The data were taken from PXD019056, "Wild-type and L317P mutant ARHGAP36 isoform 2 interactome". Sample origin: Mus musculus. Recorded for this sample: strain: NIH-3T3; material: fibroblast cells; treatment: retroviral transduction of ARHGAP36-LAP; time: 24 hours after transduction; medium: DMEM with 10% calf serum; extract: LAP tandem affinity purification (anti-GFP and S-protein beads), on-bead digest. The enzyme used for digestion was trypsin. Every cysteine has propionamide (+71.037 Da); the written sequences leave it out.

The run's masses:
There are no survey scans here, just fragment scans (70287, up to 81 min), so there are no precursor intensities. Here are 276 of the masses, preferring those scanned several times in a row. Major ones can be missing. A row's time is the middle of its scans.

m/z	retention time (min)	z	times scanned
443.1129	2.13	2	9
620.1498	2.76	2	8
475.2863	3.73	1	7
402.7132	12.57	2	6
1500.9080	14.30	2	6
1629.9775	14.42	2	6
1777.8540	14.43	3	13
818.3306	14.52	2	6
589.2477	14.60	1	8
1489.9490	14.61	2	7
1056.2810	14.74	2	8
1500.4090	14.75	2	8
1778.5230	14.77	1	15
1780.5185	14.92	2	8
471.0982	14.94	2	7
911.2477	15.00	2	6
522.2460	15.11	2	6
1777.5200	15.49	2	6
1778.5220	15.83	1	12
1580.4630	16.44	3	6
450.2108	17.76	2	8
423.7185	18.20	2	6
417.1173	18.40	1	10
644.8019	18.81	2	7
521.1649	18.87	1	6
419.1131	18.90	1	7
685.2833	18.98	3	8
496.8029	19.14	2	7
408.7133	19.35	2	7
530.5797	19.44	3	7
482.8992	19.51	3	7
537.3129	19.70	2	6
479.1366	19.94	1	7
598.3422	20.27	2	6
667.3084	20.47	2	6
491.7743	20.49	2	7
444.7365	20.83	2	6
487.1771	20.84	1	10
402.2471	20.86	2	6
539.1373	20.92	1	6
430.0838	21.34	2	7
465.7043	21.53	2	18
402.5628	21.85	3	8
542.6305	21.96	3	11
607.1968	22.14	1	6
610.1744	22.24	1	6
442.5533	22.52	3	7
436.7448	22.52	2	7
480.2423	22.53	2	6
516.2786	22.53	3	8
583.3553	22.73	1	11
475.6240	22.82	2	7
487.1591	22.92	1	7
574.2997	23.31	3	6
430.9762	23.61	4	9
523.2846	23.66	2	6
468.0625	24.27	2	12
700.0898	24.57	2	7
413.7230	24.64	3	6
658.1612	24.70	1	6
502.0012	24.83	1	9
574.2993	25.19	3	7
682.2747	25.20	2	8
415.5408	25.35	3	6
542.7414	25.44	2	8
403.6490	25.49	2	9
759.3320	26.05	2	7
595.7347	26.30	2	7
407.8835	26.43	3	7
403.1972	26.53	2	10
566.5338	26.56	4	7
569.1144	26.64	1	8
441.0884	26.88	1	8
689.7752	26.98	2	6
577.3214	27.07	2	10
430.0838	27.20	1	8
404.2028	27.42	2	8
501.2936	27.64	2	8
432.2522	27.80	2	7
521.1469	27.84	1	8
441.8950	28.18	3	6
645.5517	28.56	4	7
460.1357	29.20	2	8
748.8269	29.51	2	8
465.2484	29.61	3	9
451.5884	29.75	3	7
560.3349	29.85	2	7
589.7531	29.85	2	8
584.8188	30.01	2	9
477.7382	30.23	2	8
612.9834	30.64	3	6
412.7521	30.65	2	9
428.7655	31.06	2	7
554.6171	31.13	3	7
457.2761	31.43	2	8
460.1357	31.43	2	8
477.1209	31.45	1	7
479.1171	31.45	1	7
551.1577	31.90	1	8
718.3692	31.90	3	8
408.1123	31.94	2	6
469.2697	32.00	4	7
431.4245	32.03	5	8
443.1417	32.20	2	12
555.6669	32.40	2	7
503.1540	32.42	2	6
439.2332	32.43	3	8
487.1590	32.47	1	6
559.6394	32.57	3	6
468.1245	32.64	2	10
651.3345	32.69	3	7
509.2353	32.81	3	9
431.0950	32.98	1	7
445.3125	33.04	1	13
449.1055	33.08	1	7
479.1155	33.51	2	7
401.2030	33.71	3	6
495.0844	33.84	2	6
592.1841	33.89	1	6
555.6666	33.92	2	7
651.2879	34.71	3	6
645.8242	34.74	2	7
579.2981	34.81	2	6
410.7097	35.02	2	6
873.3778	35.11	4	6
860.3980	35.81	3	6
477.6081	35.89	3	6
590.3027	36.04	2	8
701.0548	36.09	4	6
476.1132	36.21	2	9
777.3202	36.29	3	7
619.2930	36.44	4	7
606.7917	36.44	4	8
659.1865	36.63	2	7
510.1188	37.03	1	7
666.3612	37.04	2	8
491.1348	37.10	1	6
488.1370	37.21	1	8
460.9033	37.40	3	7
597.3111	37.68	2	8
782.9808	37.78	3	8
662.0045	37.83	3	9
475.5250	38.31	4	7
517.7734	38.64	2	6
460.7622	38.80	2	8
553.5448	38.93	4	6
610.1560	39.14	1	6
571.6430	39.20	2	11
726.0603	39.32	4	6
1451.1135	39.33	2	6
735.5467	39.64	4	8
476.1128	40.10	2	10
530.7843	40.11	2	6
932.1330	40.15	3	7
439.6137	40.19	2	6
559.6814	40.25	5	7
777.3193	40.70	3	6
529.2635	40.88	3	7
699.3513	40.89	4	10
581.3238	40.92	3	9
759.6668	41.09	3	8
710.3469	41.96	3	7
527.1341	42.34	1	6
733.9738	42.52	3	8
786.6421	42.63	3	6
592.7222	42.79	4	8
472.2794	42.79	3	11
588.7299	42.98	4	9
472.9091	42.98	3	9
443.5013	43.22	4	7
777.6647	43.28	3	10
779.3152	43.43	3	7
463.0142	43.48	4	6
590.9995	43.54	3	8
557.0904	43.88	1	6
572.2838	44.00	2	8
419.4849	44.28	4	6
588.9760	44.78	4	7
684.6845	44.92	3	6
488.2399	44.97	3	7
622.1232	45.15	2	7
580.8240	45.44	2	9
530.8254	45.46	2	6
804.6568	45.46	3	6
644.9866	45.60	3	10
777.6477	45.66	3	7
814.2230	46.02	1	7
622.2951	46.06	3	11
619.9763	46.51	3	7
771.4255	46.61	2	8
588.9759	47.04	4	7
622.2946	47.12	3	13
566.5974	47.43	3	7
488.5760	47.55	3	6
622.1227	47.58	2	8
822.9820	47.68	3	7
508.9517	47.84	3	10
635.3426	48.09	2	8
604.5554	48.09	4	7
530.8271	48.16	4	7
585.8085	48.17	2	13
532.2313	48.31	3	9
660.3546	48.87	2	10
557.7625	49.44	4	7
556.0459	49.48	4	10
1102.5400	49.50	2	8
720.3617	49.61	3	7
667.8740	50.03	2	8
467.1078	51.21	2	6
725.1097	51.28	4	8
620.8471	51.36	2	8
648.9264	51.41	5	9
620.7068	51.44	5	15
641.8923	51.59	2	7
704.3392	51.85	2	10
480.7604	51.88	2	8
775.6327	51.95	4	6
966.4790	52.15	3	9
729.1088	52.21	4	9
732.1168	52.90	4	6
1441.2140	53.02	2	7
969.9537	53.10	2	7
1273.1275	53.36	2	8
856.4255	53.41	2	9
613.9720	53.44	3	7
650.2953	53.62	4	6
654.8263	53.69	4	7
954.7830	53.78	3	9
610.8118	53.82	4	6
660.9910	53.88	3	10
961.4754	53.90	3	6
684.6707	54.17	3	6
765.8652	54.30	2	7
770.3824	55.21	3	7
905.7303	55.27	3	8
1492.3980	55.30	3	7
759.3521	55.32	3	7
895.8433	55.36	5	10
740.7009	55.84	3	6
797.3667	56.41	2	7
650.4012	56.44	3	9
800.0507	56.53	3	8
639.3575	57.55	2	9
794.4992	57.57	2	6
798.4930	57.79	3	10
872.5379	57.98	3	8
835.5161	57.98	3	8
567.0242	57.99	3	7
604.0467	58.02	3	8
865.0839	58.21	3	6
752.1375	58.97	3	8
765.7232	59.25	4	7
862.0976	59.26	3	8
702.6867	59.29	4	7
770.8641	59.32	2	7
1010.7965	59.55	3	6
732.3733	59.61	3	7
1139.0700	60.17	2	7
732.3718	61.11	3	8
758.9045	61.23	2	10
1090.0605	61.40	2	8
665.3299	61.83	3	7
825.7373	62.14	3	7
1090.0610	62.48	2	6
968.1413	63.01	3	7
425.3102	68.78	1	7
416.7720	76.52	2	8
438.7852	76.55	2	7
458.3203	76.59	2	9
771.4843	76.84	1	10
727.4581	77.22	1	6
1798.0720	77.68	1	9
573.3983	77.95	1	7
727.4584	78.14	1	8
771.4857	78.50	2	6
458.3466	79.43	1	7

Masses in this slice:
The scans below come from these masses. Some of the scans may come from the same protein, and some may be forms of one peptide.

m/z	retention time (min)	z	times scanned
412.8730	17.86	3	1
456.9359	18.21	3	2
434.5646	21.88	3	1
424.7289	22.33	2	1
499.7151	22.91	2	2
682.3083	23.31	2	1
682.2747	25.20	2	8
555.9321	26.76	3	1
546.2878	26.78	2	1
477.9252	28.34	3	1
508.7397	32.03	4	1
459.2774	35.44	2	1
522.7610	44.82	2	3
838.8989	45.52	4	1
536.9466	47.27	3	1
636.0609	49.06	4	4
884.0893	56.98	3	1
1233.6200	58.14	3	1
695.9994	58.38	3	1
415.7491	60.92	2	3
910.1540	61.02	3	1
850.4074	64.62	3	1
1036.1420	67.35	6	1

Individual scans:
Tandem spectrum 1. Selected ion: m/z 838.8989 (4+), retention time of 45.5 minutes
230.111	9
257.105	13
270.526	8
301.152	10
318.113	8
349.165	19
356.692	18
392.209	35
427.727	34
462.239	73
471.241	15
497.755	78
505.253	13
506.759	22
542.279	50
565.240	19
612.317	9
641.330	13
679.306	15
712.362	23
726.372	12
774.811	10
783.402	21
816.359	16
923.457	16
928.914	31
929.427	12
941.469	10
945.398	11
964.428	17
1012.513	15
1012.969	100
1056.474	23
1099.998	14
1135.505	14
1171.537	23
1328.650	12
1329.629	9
Peptide matches:
1. RPAASSAAAASAAASSPAGGGGEAQELLEHCGVCR	confident, 99%
Source protein: Transcription intermediary factor 1-beta (Trim28, Q62318)
Identified fragments: 230.111: internal AAS, 349.165: y2, 356.692: b8^2+, 392.209: b9^2+, 427.727: b10^2+, 462.239: b11-H2O^2+, 471.241: b11^2+, 497.755: b12-H2O^2+, 505.253: y4, 506.759: b12^2+, 542.279: b13^2+, 612.317: b15-H2O^2+, 641.330: b7, 679.306: y5, 712.362: b8, 783.402: b9, 816.359: y6, 923.457: b11-H2O, 928.914: y17^2+, 941.469: b11, 945.398: y7, 964.428: y18^2+, 1012.513: b12, 1012.969: y19^2+, 1056.474: y20^2+, 1099.998: y21^2+, 1135.505: y22^2+, 1328.650: b16

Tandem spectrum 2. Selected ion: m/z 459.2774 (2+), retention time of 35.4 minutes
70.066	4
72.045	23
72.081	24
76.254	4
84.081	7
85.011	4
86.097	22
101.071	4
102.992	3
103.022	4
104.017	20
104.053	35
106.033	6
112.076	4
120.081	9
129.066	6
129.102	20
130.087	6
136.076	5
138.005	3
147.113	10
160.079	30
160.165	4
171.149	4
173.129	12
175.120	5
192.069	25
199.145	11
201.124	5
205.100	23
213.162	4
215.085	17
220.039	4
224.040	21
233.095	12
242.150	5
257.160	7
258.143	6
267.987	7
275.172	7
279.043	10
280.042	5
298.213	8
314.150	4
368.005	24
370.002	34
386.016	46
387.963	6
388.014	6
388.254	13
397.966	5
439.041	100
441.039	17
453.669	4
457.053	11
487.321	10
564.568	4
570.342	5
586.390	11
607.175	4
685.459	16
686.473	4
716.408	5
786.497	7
Peptide matches:
1. MTVVVLQK	confident, 99%
Source protein: Zinc finger protein 644 (Zfp644, E9QA22)
Identified fragments: 72.081: imm V, 84.081: imm K-NH3, 86.097: imm L/I, 101.071: imm Q, 104.053: imm M, 129.102: y1-H2O, 130.087: y1-NH3, 147.113: y1, 205.100: a2, 215.085: b2-H2O, 233.095: b2, 257.160: y2-H2O, 258.143: y2-NH3, 275.172: y2, 298.213: internal VVV, 314.150: b3-H2O, 388.254: y3, 487.321: y4, 586.390: y5, 685.459: y6, 786.497: y7

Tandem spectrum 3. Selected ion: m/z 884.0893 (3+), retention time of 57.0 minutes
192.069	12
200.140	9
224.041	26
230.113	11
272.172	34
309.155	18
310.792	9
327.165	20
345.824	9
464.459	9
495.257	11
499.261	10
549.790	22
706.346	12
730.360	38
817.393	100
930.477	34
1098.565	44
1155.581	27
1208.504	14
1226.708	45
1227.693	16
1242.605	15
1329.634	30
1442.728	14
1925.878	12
Peptide matches:
1. SEKEGDTQFWLSSGPALSGSWQPR	fairly confident, 90%
Source protein: CD109 antigen (Cd109, Q8R422)
Identified fragments: 230.113: internal TQ, 272.172: y2, 327.165: b3-H2O, 549.790: y10^2+, 730.360: y6, 817.393: y7, 930.477: y8, 1098.565: y10, 1155.581: y11, 1208.504: b10, 1242.605: y12, 1329.634: y13, 1442.728: y14

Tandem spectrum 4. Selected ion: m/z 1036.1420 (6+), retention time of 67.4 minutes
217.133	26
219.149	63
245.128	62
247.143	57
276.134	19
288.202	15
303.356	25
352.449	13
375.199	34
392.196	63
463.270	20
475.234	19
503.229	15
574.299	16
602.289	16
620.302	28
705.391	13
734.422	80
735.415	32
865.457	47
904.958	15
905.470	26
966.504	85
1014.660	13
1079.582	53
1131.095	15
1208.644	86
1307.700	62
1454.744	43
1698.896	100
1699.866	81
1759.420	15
Peptide matches: none found
Several fragments fit a peptide of similar m/z: VFQPFFVELTMPYSVIR (2+, m/z 1037.05): 247.143: b2, 288.202: y2, 734.422: y6, 865.457: b7, 966.504: y8, 1307.700: y11, 1698.896: y14

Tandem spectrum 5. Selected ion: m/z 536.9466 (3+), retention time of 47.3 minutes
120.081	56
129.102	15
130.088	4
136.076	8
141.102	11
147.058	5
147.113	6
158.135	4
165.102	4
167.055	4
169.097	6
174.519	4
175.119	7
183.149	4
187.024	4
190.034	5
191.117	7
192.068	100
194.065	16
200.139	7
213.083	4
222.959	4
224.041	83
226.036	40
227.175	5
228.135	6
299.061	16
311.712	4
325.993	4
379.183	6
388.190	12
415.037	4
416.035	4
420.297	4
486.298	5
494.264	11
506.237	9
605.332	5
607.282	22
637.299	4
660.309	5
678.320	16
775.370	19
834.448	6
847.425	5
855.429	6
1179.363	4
Peptide matches:
1. MKLNISFPATGCQK	fairly confident, 90%
Source protein: Small ribosomal subunit protein eS6 (Rps6, P62754)
Identified fragments: 120.081: imm F, 129.102: y1-H2O, 130.088: y1-NH3, 147.113: y1, 379.183: y7-H2O^2+, 388.190: y7^2+, 506.237: y4, 607.282: y5, 660.309: y6-H2O, 678.320: y6, 775.370: y7, 834.448: b7

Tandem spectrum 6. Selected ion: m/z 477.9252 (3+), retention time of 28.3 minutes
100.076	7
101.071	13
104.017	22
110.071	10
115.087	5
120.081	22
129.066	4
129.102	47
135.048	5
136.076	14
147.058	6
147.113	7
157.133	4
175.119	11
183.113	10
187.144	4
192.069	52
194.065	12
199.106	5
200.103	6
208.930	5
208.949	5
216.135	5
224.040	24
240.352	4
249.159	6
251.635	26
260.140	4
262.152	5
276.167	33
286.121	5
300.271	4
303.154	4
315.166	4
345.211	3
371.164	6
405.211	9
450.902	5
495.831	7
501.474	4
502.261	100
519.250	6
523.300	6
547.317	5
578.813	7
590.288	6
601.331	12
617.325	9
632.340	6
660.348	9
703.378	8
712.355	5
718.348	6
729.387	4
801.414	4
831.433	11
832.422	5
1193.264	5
Peptide matches:
1. FKQDIAQVPETR	confident, 99%
Source protein: Zinc finger protein 655 (Znf655, Q9CZP3)
Identified fragments: 101.071: imm Q, 120.081: imm F, 175.119: y1, 200.103: internal AQ, 251.635: y4^2+, 276.167: b2, 405.211: y3, 502.261: y4, 519.250: b4, 578.813: b10^2+, 601.331: y5, 632.340: b5, 703.378: b6, 712.355: y6-NH3, 729.387: y6, 831.433: b7

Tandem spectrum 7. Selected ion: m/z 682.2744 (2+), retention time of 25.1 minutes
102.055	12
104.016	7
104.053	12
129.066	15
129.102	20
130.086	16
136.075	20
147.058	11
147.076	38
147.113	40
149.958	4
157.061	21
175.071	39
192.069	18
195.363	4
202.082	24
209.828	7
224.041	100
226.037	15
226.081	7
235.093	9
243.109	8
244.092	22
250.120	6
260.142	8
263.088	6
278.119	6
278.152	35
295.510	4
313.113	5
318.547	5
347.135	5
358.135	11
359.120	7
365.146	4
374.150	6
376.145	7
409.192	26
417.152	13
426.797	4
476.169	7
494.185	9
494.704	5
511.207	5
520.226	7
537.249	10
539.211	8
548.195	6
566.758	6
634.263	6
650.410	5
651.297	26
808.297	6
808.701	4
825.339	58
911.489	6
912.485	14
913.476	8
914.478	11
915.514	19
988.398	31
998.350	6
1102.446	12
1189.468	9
Peptide matches: none found

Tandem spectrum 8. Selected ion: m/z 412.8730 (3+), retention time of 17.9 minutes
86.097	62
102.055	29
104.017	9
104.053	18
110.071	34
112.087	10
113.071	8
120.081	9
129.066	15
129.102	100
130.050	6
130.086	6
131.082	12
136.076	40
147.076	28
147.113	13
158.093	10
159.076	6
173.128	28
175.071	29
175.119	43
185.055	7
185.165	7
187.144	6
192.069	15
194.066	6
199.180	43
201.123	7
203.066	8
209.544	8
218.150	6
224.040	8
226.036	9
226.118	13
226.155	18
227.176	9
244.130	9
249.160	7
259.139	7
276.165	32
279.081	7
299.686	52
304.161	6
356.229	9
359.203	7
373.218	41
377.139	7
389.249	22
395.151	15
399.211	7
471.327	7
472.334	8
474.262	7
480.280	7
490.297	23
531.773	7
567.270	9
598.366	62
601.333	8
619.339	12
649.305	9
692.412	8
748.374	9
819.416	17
Peptide matches:
1. SSDKAEETLTR	confident, 99%
Source protein: ATP-dependent RNA helicase DDX50 (Ddx50, Q99MJ9)
Identified fragments: 86.097: imm L/I, 102.055: imm E, 112.087: imm R-NH3, 147.076: a2, 158.093: y1-NH3, 175.071: b2, 175.119: y1, 259.139: y2-NH3, 276.165: y2, 389.249: y3, 474.262: y8^2+, 490.297: y4, 531.773: y9^2+, 601.333: y5-H2O, 619.339: y5, 748.374: y6, 819.416: y7

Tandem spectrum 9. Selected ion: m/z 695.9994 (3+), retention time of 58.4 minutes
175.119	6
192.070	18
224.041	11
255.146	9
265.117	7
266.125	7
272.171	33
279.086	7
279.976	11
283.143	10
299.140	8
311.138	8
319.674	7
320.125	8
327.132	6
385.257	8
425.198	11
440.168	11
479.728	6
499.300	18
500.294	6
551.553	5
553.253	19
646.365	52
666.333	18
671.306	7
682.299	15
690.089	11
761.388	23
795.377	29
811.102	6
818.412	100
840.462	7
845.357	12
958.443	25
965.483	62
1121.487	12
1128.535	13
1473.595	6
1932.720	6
Peptide matches:
1. ICHQIEYYFGDFNLPR	confident, 99%
Source protein: Lupus La protein homolog (Ssb, P32067)
Identified fragments: 175.119: y1, 255.146: y2-NH3, 266.125: internal HQ, 272.171: y2, 283.143: internal YF-CO, 299.140: internal YY-CO, 311.138: internal YF, 320.125: internal FGD, 327.132: internal YY, 385.257: y3, 425.198: b3, 440.168: internal CHQ, 479.728: b7^2+, 499.300: y4, 553.253: b4, 646.365: y5, 666.333: b5, 761.388: y6, 795.377: b6, 818.412: y7, 958.443: b7, 965.483: y8, 1121.487: b8, 1128.535: y9

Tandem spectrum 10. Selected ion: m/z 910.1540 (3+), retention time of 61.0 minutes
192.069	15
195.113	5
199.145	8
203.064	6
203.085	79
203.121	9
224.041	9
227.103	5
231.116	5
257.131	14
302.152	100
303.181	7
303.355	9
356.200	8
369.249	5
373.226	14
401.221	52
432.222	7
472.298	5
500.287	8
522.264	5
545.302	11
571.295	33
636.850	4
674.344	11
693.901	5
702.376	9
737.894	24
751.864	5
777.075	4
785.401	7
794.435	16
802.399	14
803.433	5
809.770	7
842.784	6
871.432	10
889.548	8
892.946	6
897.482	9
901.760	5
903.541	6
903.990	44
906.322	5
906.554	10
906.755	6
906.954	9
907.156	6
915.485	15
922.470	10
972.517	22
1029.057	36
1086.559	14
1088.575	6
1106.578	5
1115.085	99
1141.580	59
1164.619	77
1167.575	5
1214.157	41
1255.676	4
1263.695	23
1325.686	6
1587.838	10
Peptide matches:
1. AMVVVGDLHPLRDALPELQELEAGR	confident, 99%
Source protein: Ribosome biogenesis protein SLX9 homolog (Slx9, P58468)
Identified fragments: 199.145: internal VV, 203.085: b2, 203.121: internal MV-CO, 227.103: internal PE, 231.116: internal MV, 302.152: b3, 303.181: y3, 373.226: a4, 401.221: b4, 432.222: y4, 500.287: b5, 545.302: y5, 571.295: y10^2+, 674.344: y6, 702.376: b13^2+, 737.894: b14^2+, 794.435: b15^2+, 802.399: y7, 809.770: y22^3+, 897.482: y8-H2O, 903.990: y16^2+, 915.485: y8, 922.470: b9, 972.517: y17^2+, 1029.057: y18^2+, 1086.559: y19^2+, 1106.578: y20-NH3^2+, 1115.085: y20^2+, 1141.580: y10, 1164.619: y21^2+, 1214.157: y22^2+, 1263.695: y23^2+, 1325.686: y12

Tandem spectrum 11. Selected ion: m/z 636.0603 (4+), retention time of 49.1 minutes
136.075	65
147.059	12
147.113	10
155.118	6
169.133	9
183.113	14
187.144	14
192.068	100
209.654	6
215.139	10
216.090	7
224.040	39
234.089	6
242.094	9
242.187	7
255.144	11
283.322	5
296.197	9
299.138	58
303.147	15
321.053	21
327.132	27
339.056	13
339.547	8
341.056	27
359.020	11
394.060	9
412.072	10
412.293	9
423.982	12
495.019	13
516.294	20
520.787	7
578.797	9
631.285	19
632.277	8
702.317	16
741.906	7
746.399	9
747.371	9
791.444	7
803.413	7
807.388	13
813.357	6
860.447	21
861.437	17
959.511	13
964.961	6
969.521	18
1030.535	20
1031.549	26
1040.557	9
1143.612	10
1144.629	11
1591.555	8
Peptide matches: unidentified
Several fragments fit a peptide of similar m/z: KLAVNMVPFPR (2+, m/z 636.37): 242.187: b2, 412.293: b4, 516.294: y4, 746.399: y6, 860.447: y7, 959.511: y8

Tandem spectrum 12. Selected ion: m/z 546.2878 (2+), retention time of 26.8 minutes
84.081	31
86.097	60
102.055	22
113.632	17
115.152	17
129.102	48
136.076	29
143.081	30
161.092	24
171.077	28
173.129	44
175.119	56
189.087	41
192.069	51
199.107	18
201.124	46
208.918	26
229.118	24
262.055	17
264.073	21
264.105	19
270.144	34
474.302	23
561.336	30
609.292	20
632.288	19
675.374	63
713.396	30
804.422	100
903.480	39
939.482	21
Peptide matches:
1. STVENSVLSR	confident, 99%
Source protein: Tudor domain-containing protein 3 (Tdrd3, Q91W18)
Identified fragments: 86.097: imm L/I, 102.055: imm E, 161.092: a2, 171.077: b2-H2O, 173.129: internal TV-CO, 175.119: y1, 189.087: b2, 201.124: internal TV, 229.118: internal VE, 270.144: b3-H2O, 474.302: y4, 561.336: y5, 675.374: y6, 804.422: y7

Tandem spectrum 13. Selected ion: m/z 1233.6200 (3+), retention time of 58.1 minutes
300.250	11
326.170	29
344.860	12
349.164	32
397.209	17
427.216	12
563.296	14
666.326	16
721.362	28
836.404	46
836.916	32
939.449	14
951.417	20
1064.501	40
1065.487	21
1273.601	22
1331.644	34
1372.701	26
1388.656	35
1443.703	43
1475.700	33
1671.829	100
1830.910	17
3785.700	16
Peptide matches:
1. LASPSGSTSSGLEVVAPEVTSAPVSGPGILDDSATICR	fairly confident, 90%
Source protein: Transcription intermediary factor 1-beta (Trim28, Q62318)
Identified fragments: 326.170: internal PEV, 349.164: y2, 397.209: internal VAPE, 427.216: internal PEVT, 563.296: y4, 666.326: y12^2+, 721.362: y6, 951.417: y8, 1064.501: y9, 1331.644: y12, 1372.701: b15, 1475.700: y14, 1671.829: y16

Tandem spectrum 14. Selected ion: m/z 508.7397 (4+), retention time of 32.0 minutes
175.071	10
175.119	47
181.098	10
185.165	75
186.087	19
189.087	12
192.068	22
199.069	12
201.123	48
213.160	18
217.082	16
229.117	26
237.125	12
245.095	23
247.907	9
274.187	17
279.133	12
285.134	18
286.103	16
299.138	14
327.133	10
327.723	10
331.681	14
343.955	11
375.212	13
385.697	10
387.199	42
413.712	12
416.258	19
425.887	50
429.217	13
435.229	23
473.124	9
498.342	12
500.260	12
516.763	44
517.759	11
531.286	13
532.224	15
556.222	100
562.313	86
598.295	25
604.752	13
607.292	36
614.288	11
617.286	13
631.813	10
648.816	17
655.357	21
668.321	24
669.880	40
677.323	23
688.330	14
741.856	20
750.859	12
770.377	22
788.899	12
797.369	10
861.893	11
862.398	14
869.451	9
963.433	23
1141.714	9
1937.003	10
Peptide matches:
1. VESSEFGTYYVDHTNKR	confident, 99%
Source protein: Protein salvador homolog 1 (Sav1, Q8VEB2)
Identified fragments: 175.119: y1, 201.123: a2, 229.117: b2, 385.697: y6^2+, 435.229: y7^2+, 516.763: y8^2+, 532.224: b5, 598.295: y9^2+, 648.816: y10^2+, 655.357: y5, 668.321: y11-H2O^2+, 677.323: y11^2+, 741.856: y12-H2O^2+, 750.859: y12^2+, 770.377: y6, 869.451: y7

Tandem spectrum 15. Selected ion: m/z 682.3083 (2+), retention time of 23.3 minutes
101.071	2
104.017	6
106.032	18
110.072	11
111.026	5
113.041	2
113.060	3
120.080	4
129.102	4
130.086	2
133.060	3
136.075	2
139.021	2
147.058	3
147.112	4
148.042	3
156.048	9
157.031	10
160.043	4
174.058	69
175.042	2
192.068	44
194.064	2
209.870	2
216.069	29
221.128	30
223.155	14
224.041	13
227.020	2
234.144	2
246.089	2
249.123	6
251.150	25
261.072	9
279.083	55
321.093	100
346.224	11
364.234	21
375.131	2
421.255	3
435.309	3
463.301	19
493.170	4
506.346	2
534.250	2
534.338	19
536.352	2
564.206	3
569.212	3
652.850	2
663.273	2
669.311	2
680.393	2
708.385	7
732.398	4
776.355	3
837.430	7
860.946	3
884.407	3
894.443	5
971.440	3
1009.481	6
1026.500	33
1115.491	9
Peptide matches:
1. TFGSSSQSSNFSK	fairly confident, 90%
Source protein: Zinc finger protein 644 (Zfp644, E9QA22)
Identified fragments: 101.071: imm Q, 120.080: imm F, 129.102: y1-H2O, 130.086: y1-NH3, 147.112: y1, 221.128: a2, 234.144: y2, 249.123: b2, 884.407: y8, 971.440: y9, 1115.491: y11

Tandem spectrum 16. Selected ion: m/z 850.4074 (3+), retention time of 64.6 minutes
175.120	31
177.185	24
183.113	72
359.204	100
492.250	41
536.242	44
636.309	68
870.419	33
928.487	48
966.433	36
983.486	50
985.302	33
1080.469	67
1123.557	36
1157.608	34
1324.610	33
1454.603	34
Peptide matches:
1. GHFAELSQLLEMLNDSQYNPSR	fairly confident, 90%
Source protein: ATP-dependent RNA helicase DDX24 (Ddx24, Q9ESV0)
Identified fragments: 175.120: y1, 359.204: y3, 492.250: b9^2+, 636.309: y5, 870.419: b8, 966.433: y8, 983.486: b9, 1080.469: y9, 1324.610: y11

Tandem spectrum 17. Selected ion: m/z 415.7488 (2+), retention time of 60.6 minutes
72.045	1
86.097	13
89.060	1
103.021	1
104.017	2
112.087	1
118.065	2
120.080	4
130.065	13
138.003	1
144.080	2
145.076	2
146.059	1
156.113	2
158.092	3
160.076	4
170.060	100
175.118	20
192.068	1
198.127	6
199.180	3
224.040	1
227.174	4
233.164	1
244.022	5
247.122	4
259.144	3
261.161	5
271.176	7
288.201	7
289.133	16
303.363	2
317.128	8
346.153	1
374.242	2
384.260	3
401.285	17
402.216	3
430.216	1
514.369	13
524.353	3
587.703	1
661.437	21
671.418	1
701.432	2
Peptide matches:
1. ACAILIR	fairly confident, 90%
Source protein: Microtubule-actin cross-linking factor 1, isoforms 1/2/3/4 (Macf1, Q9QXZ0)
Identified fragments: 86.097: imm L/I, 112.087: imm R-NH3, 158.092: y1-NH3, 175.118: y1, 271.176: y2-NH3, 288.201: y2, 289.133: a3, 317.128: b3, 384.260: y3-NH3, 401.285: y3, 402.216: a4, 430.216: b4, 514.369: y4

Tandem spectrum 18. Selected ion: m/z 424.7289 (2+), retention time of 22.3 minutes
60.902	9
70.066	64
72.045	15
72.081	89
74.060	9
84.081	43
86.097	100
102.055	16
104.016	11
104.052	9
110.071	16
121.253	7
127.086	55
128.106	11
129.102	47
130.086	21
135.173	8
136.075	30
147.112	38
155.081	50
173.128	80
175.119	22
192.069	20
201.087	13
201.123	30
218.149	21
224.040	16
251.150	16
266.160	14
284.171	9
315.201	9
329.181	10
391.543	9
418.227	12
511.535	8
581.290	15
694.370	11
Peptide matches:
1. GPLYAEAK	confident, 99%
Source protein: Tudor domain-containing protein 3 (Tdrd3, Q91W18)
Identified fragments: 70.066: imm P, 84.081: imm K-NH3, 86.097: imm L/I, 102.055: imm E, 127.086: a2, 129.102: y1-H2O, 130.086: y1-NH3, 136.075: imm Y, 147.112: y1, 155.081: b2, 201.087: internal AE, 201.123: y2-NH3, 218.149: y2, 329.181: y3-H2O, 418.227: y4, 581.290: y5, 694.370: y6

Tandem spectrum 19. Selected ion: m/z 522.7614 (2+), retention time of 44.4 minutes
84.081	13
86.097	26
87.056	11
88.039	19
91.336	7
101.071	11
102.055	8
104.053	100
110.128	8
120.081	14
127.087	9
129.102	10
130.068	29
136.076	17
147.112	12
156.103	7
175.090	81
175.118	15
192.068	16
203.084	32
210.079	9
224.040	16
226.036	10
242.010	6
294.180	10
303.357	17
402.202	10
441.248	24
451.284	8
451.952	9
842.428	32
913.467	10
Peptide matches:
1. MASTNVFFK	confident, 99%
Source protein: CD109 antigen (Cd109, Q8R422)
Identified fragments: 84.081: imm K-NH3, 87.056: imm N, 104.053: imm M, 120.081: imm F, 129.102: y1-H2O, 147.112: y1, 175.090: a2, 203.084: b2, 294.180: y2, 441.248: y3, 842.428: y7, 913.467: y8

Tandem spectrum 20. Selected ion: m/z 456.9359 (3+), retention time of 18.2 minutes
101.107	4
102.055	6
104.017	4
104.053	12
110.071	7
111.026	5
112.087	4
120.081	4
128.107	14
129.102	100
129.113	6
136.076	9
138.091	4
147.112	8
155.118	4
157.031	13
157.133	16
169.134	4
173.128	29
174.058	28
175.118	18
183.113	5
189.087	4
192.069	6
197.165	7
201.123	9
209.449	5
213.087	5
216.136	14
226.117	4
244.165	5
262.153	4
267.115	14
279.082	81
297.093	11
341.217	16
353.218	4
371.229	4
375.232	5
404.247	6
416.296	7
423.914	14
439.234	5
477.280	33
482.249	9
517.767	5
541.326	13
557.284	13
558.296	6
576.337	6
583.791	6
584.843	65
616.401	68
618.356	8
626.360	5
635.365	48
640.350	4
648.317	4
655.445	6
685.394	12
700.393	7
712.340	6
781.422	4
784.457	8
Peptide matches:
1. VTSKPRPVELSR	confident, 99%
Source protein: Ribosome biogenesis protein SLX9 homolog (Slx9, P58468)
Identified fragments: 101.107: imm K, 102.055: imm E, 112.087: imm R-NH3, 129.113: imm R, 173.128: a2, 175.118: y1, 183.113: b2-H2O, 201.123: b2, 262.153: y2, 375.232: y3, 423.914: y11^3+, 477.280: y8^2+, 541.326: y9^2+, 584.843: y10^2+, 626.360: y11-H2O^2+, 635.365: y11^2+, 700.393: y6

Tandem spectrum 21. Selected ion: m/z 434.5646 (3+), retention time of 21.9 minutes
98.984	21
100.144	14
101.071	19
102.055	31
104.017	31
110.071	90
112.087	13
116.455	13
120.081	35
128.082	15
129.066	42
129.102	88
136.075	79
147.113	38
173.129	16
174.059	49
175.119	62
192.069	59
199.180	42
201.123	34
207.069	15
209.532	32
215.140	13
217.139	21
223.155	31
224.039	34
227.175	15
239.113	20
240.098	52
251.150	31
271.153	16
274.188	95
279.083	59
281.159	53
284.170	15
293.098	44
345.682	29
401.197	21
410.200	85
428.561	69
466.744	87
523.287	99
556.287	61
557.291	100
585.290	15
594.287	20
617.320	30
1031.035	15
Peptide matches:
1. QQLLEEERTR	confident, 99%
Source protein: Ribosome biogenesis protein SLX9 homolog (Slx9, P58468)
Identified fragments: 101.071: a1, 102.055: imm E, 112.087: imm R-NH3, 175.119: y1, 239.113: b2-H2O, 240.098: b2-NH3, 281.159: y4^2+, 345.682: y5^2+, 401.197: y6-H2O^2+, 410.200: y6^2+, 428.561: parent-H2O^3+, 466.744: y7^2+, 523.287: y8^2+

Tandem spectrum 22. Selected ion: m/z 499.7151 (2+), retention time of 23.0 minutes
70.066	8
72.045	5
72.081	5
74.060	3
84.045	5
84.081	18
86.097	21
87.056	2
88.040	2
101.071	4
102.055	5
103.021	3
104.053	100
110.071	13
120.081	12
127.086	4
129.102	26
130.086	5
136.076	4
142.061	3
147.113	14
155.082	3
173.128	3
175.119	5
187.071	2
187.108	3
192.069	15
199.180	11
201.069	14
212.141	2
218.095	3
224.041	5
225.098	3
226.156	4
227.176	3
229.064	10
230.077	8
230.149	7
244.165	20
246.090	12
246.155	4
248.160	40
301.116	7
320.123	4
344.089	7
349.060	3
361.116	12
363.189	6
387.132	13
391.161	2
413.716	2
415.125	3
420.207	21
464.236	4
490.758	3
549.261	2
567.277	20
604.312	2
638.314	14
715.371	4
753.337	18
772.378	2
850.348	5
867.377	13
Peptide matches:
1. MNDAFGDTK	confident, 99%
Source protein: Transcription intermediary factor 1-beta (Trim28, Q62318)
Identified fragments: 74.060: imm T, 84.081: imm K-NH3, 87.056: imm N, 88.040: imm D, 104.053: imm M, 120.081: imm F, 129.102: y1-H2O, 130.086: y1-NH3, 147.113: y1, 187.071: internal DA, 218.095: a2, 229.064: b2-NH3, 230.077: internal ND, 230.149: y2-H2O, 246.090: b2, 248.160: y2, 301.116: internal NDA, 320.123: internal FGD, 344.089: b3-NH3, 361.116: b3, 363.189: y3, 391.161: internal DAFG, 415.125: b4-NH3, 420.207: y4, 549.261: y5-H2O, 567.277: y5, 638.314: y6, 753.337: y7, 850.348: y8-NH3, 867.377: y8

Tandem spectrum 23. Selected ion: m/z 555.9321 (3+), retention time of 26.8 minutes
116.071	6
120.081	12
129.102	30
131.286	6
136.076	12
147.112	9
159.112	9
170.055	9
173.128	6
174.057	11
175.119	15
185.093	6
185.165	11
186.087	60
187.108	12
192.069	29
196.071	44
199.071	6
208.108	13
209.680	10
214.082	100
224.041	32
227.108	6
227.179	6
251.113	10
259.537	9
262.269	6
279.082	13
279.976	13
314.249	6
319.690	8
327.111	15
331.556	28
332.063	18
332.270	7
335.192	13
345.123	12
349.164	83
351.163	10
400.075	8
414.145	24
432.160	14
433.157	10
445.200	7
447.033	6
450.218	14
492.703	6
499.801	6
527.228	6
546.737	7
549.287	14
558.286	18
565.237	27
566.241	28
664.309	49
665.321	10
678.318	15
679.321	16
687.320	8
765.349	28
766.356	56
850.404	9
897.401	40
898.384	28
Peptide matches:
1. KNDSLEESVDVDSTK	fairly confident, 90%
Source protein: Zinc finger protein 644 (Zfp644, E9QA22)
Identified fragments: 116.071: y2-NH3^2+, 129.102: y1-H2O, 147.112: y1, 335.192: y3, 445.200: b4, 450.218: y4, 549.287: y5, 558.286: b5, 664.309: y6, 687.320: b6, 850.404: y8

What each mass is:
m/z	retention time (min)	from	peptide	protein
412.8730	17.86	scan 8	SSDKAEETLTR	Ddx50
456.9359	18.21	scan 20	VTSKPRPVELSR	Slx9
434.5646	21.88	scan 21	QQLLEEERTR	Slx9
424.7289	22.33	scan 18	GPLYAEAK	Tdrd3
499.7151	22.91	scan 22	MNDAFGDTK	Trim28
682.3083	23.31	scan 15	TFGSSSQSSNFSK	Zfp644
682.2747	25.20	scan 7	not assigned	-
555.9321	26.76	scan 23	KNDSLEESVDVDSTK	Zfp644
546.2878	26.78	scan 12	STVENSVLSR	Tdrd3
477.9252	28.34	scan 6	FKQDIAQVPETR	Znf655
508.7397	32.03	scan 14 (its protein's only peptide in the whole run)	VESSEFGTYYVDHTNKR	Sav1 (rests on one peptide)
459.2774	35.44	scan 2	MTVVVLQK	Zfp644
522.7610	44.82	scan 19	MASTNVFFK	Cd109
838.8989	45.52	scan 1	RPAASSAAAASAAASSPAGGGGEAQELLEHCGVCR	Trim28
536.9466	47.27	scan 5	MKLNISFPATGCQK	Rps6
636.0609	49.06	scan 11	not assigned	-
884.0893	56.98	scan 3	SEKEGDTQFWLSSGPALSGSWQPR	Cd109
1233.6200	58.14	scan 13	LASPSGSTSSGLEVVAPEVTSAPVSGPGILDDSATICR	Trim28
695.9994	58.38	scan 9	ICHQIEYYFGDFNLPR	Ssb
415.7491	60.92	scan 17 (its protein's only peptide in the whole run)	ACAILIR	Macf1 (rests on one peptide)
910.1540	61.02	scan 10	AMVVVGDLHPLRDALPELQELEAGR	Slx9
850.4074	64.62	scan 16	GHFAELSQLLEMLNDSQYNPSR	Ddx24
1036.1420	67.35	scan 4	not assigned	-

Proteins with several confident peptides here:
- Scans 1, 13 and 22: 3 peptides of Transcription intermediary factor 1-beta (Trim28, Q62318). These scans cover residues 36-70, 592-629 and 796-804 of its 834 residues.
- Scans 2, 15 and 23: 3 peptides of Zinc finger protein 644 (Zfp644, E9QA22). These scans cover residues 628-642, 665-677 and 833-840 of its 1323 residues.
- Scans 3 and 19: 2 peptides of CD109 antigen (Cd109, Q8R422). These scans cover residues 342-350 and 1117-1140 of its 1442 residues.
- Scans 10, 20 and 21: 3 peptides of Ribosome biogenesis protein SLX9 homolog (Slx9, P58468). These scans cover residues 125-149, 158-169 and 176-185 of its 219 residues.
- Scans 12 and 18: 2 peptides of Tudor domain-containing protein 3 (Tdrd3, Q91W18). These scans cover residues 438-447 and 510-517 of its 743 residues.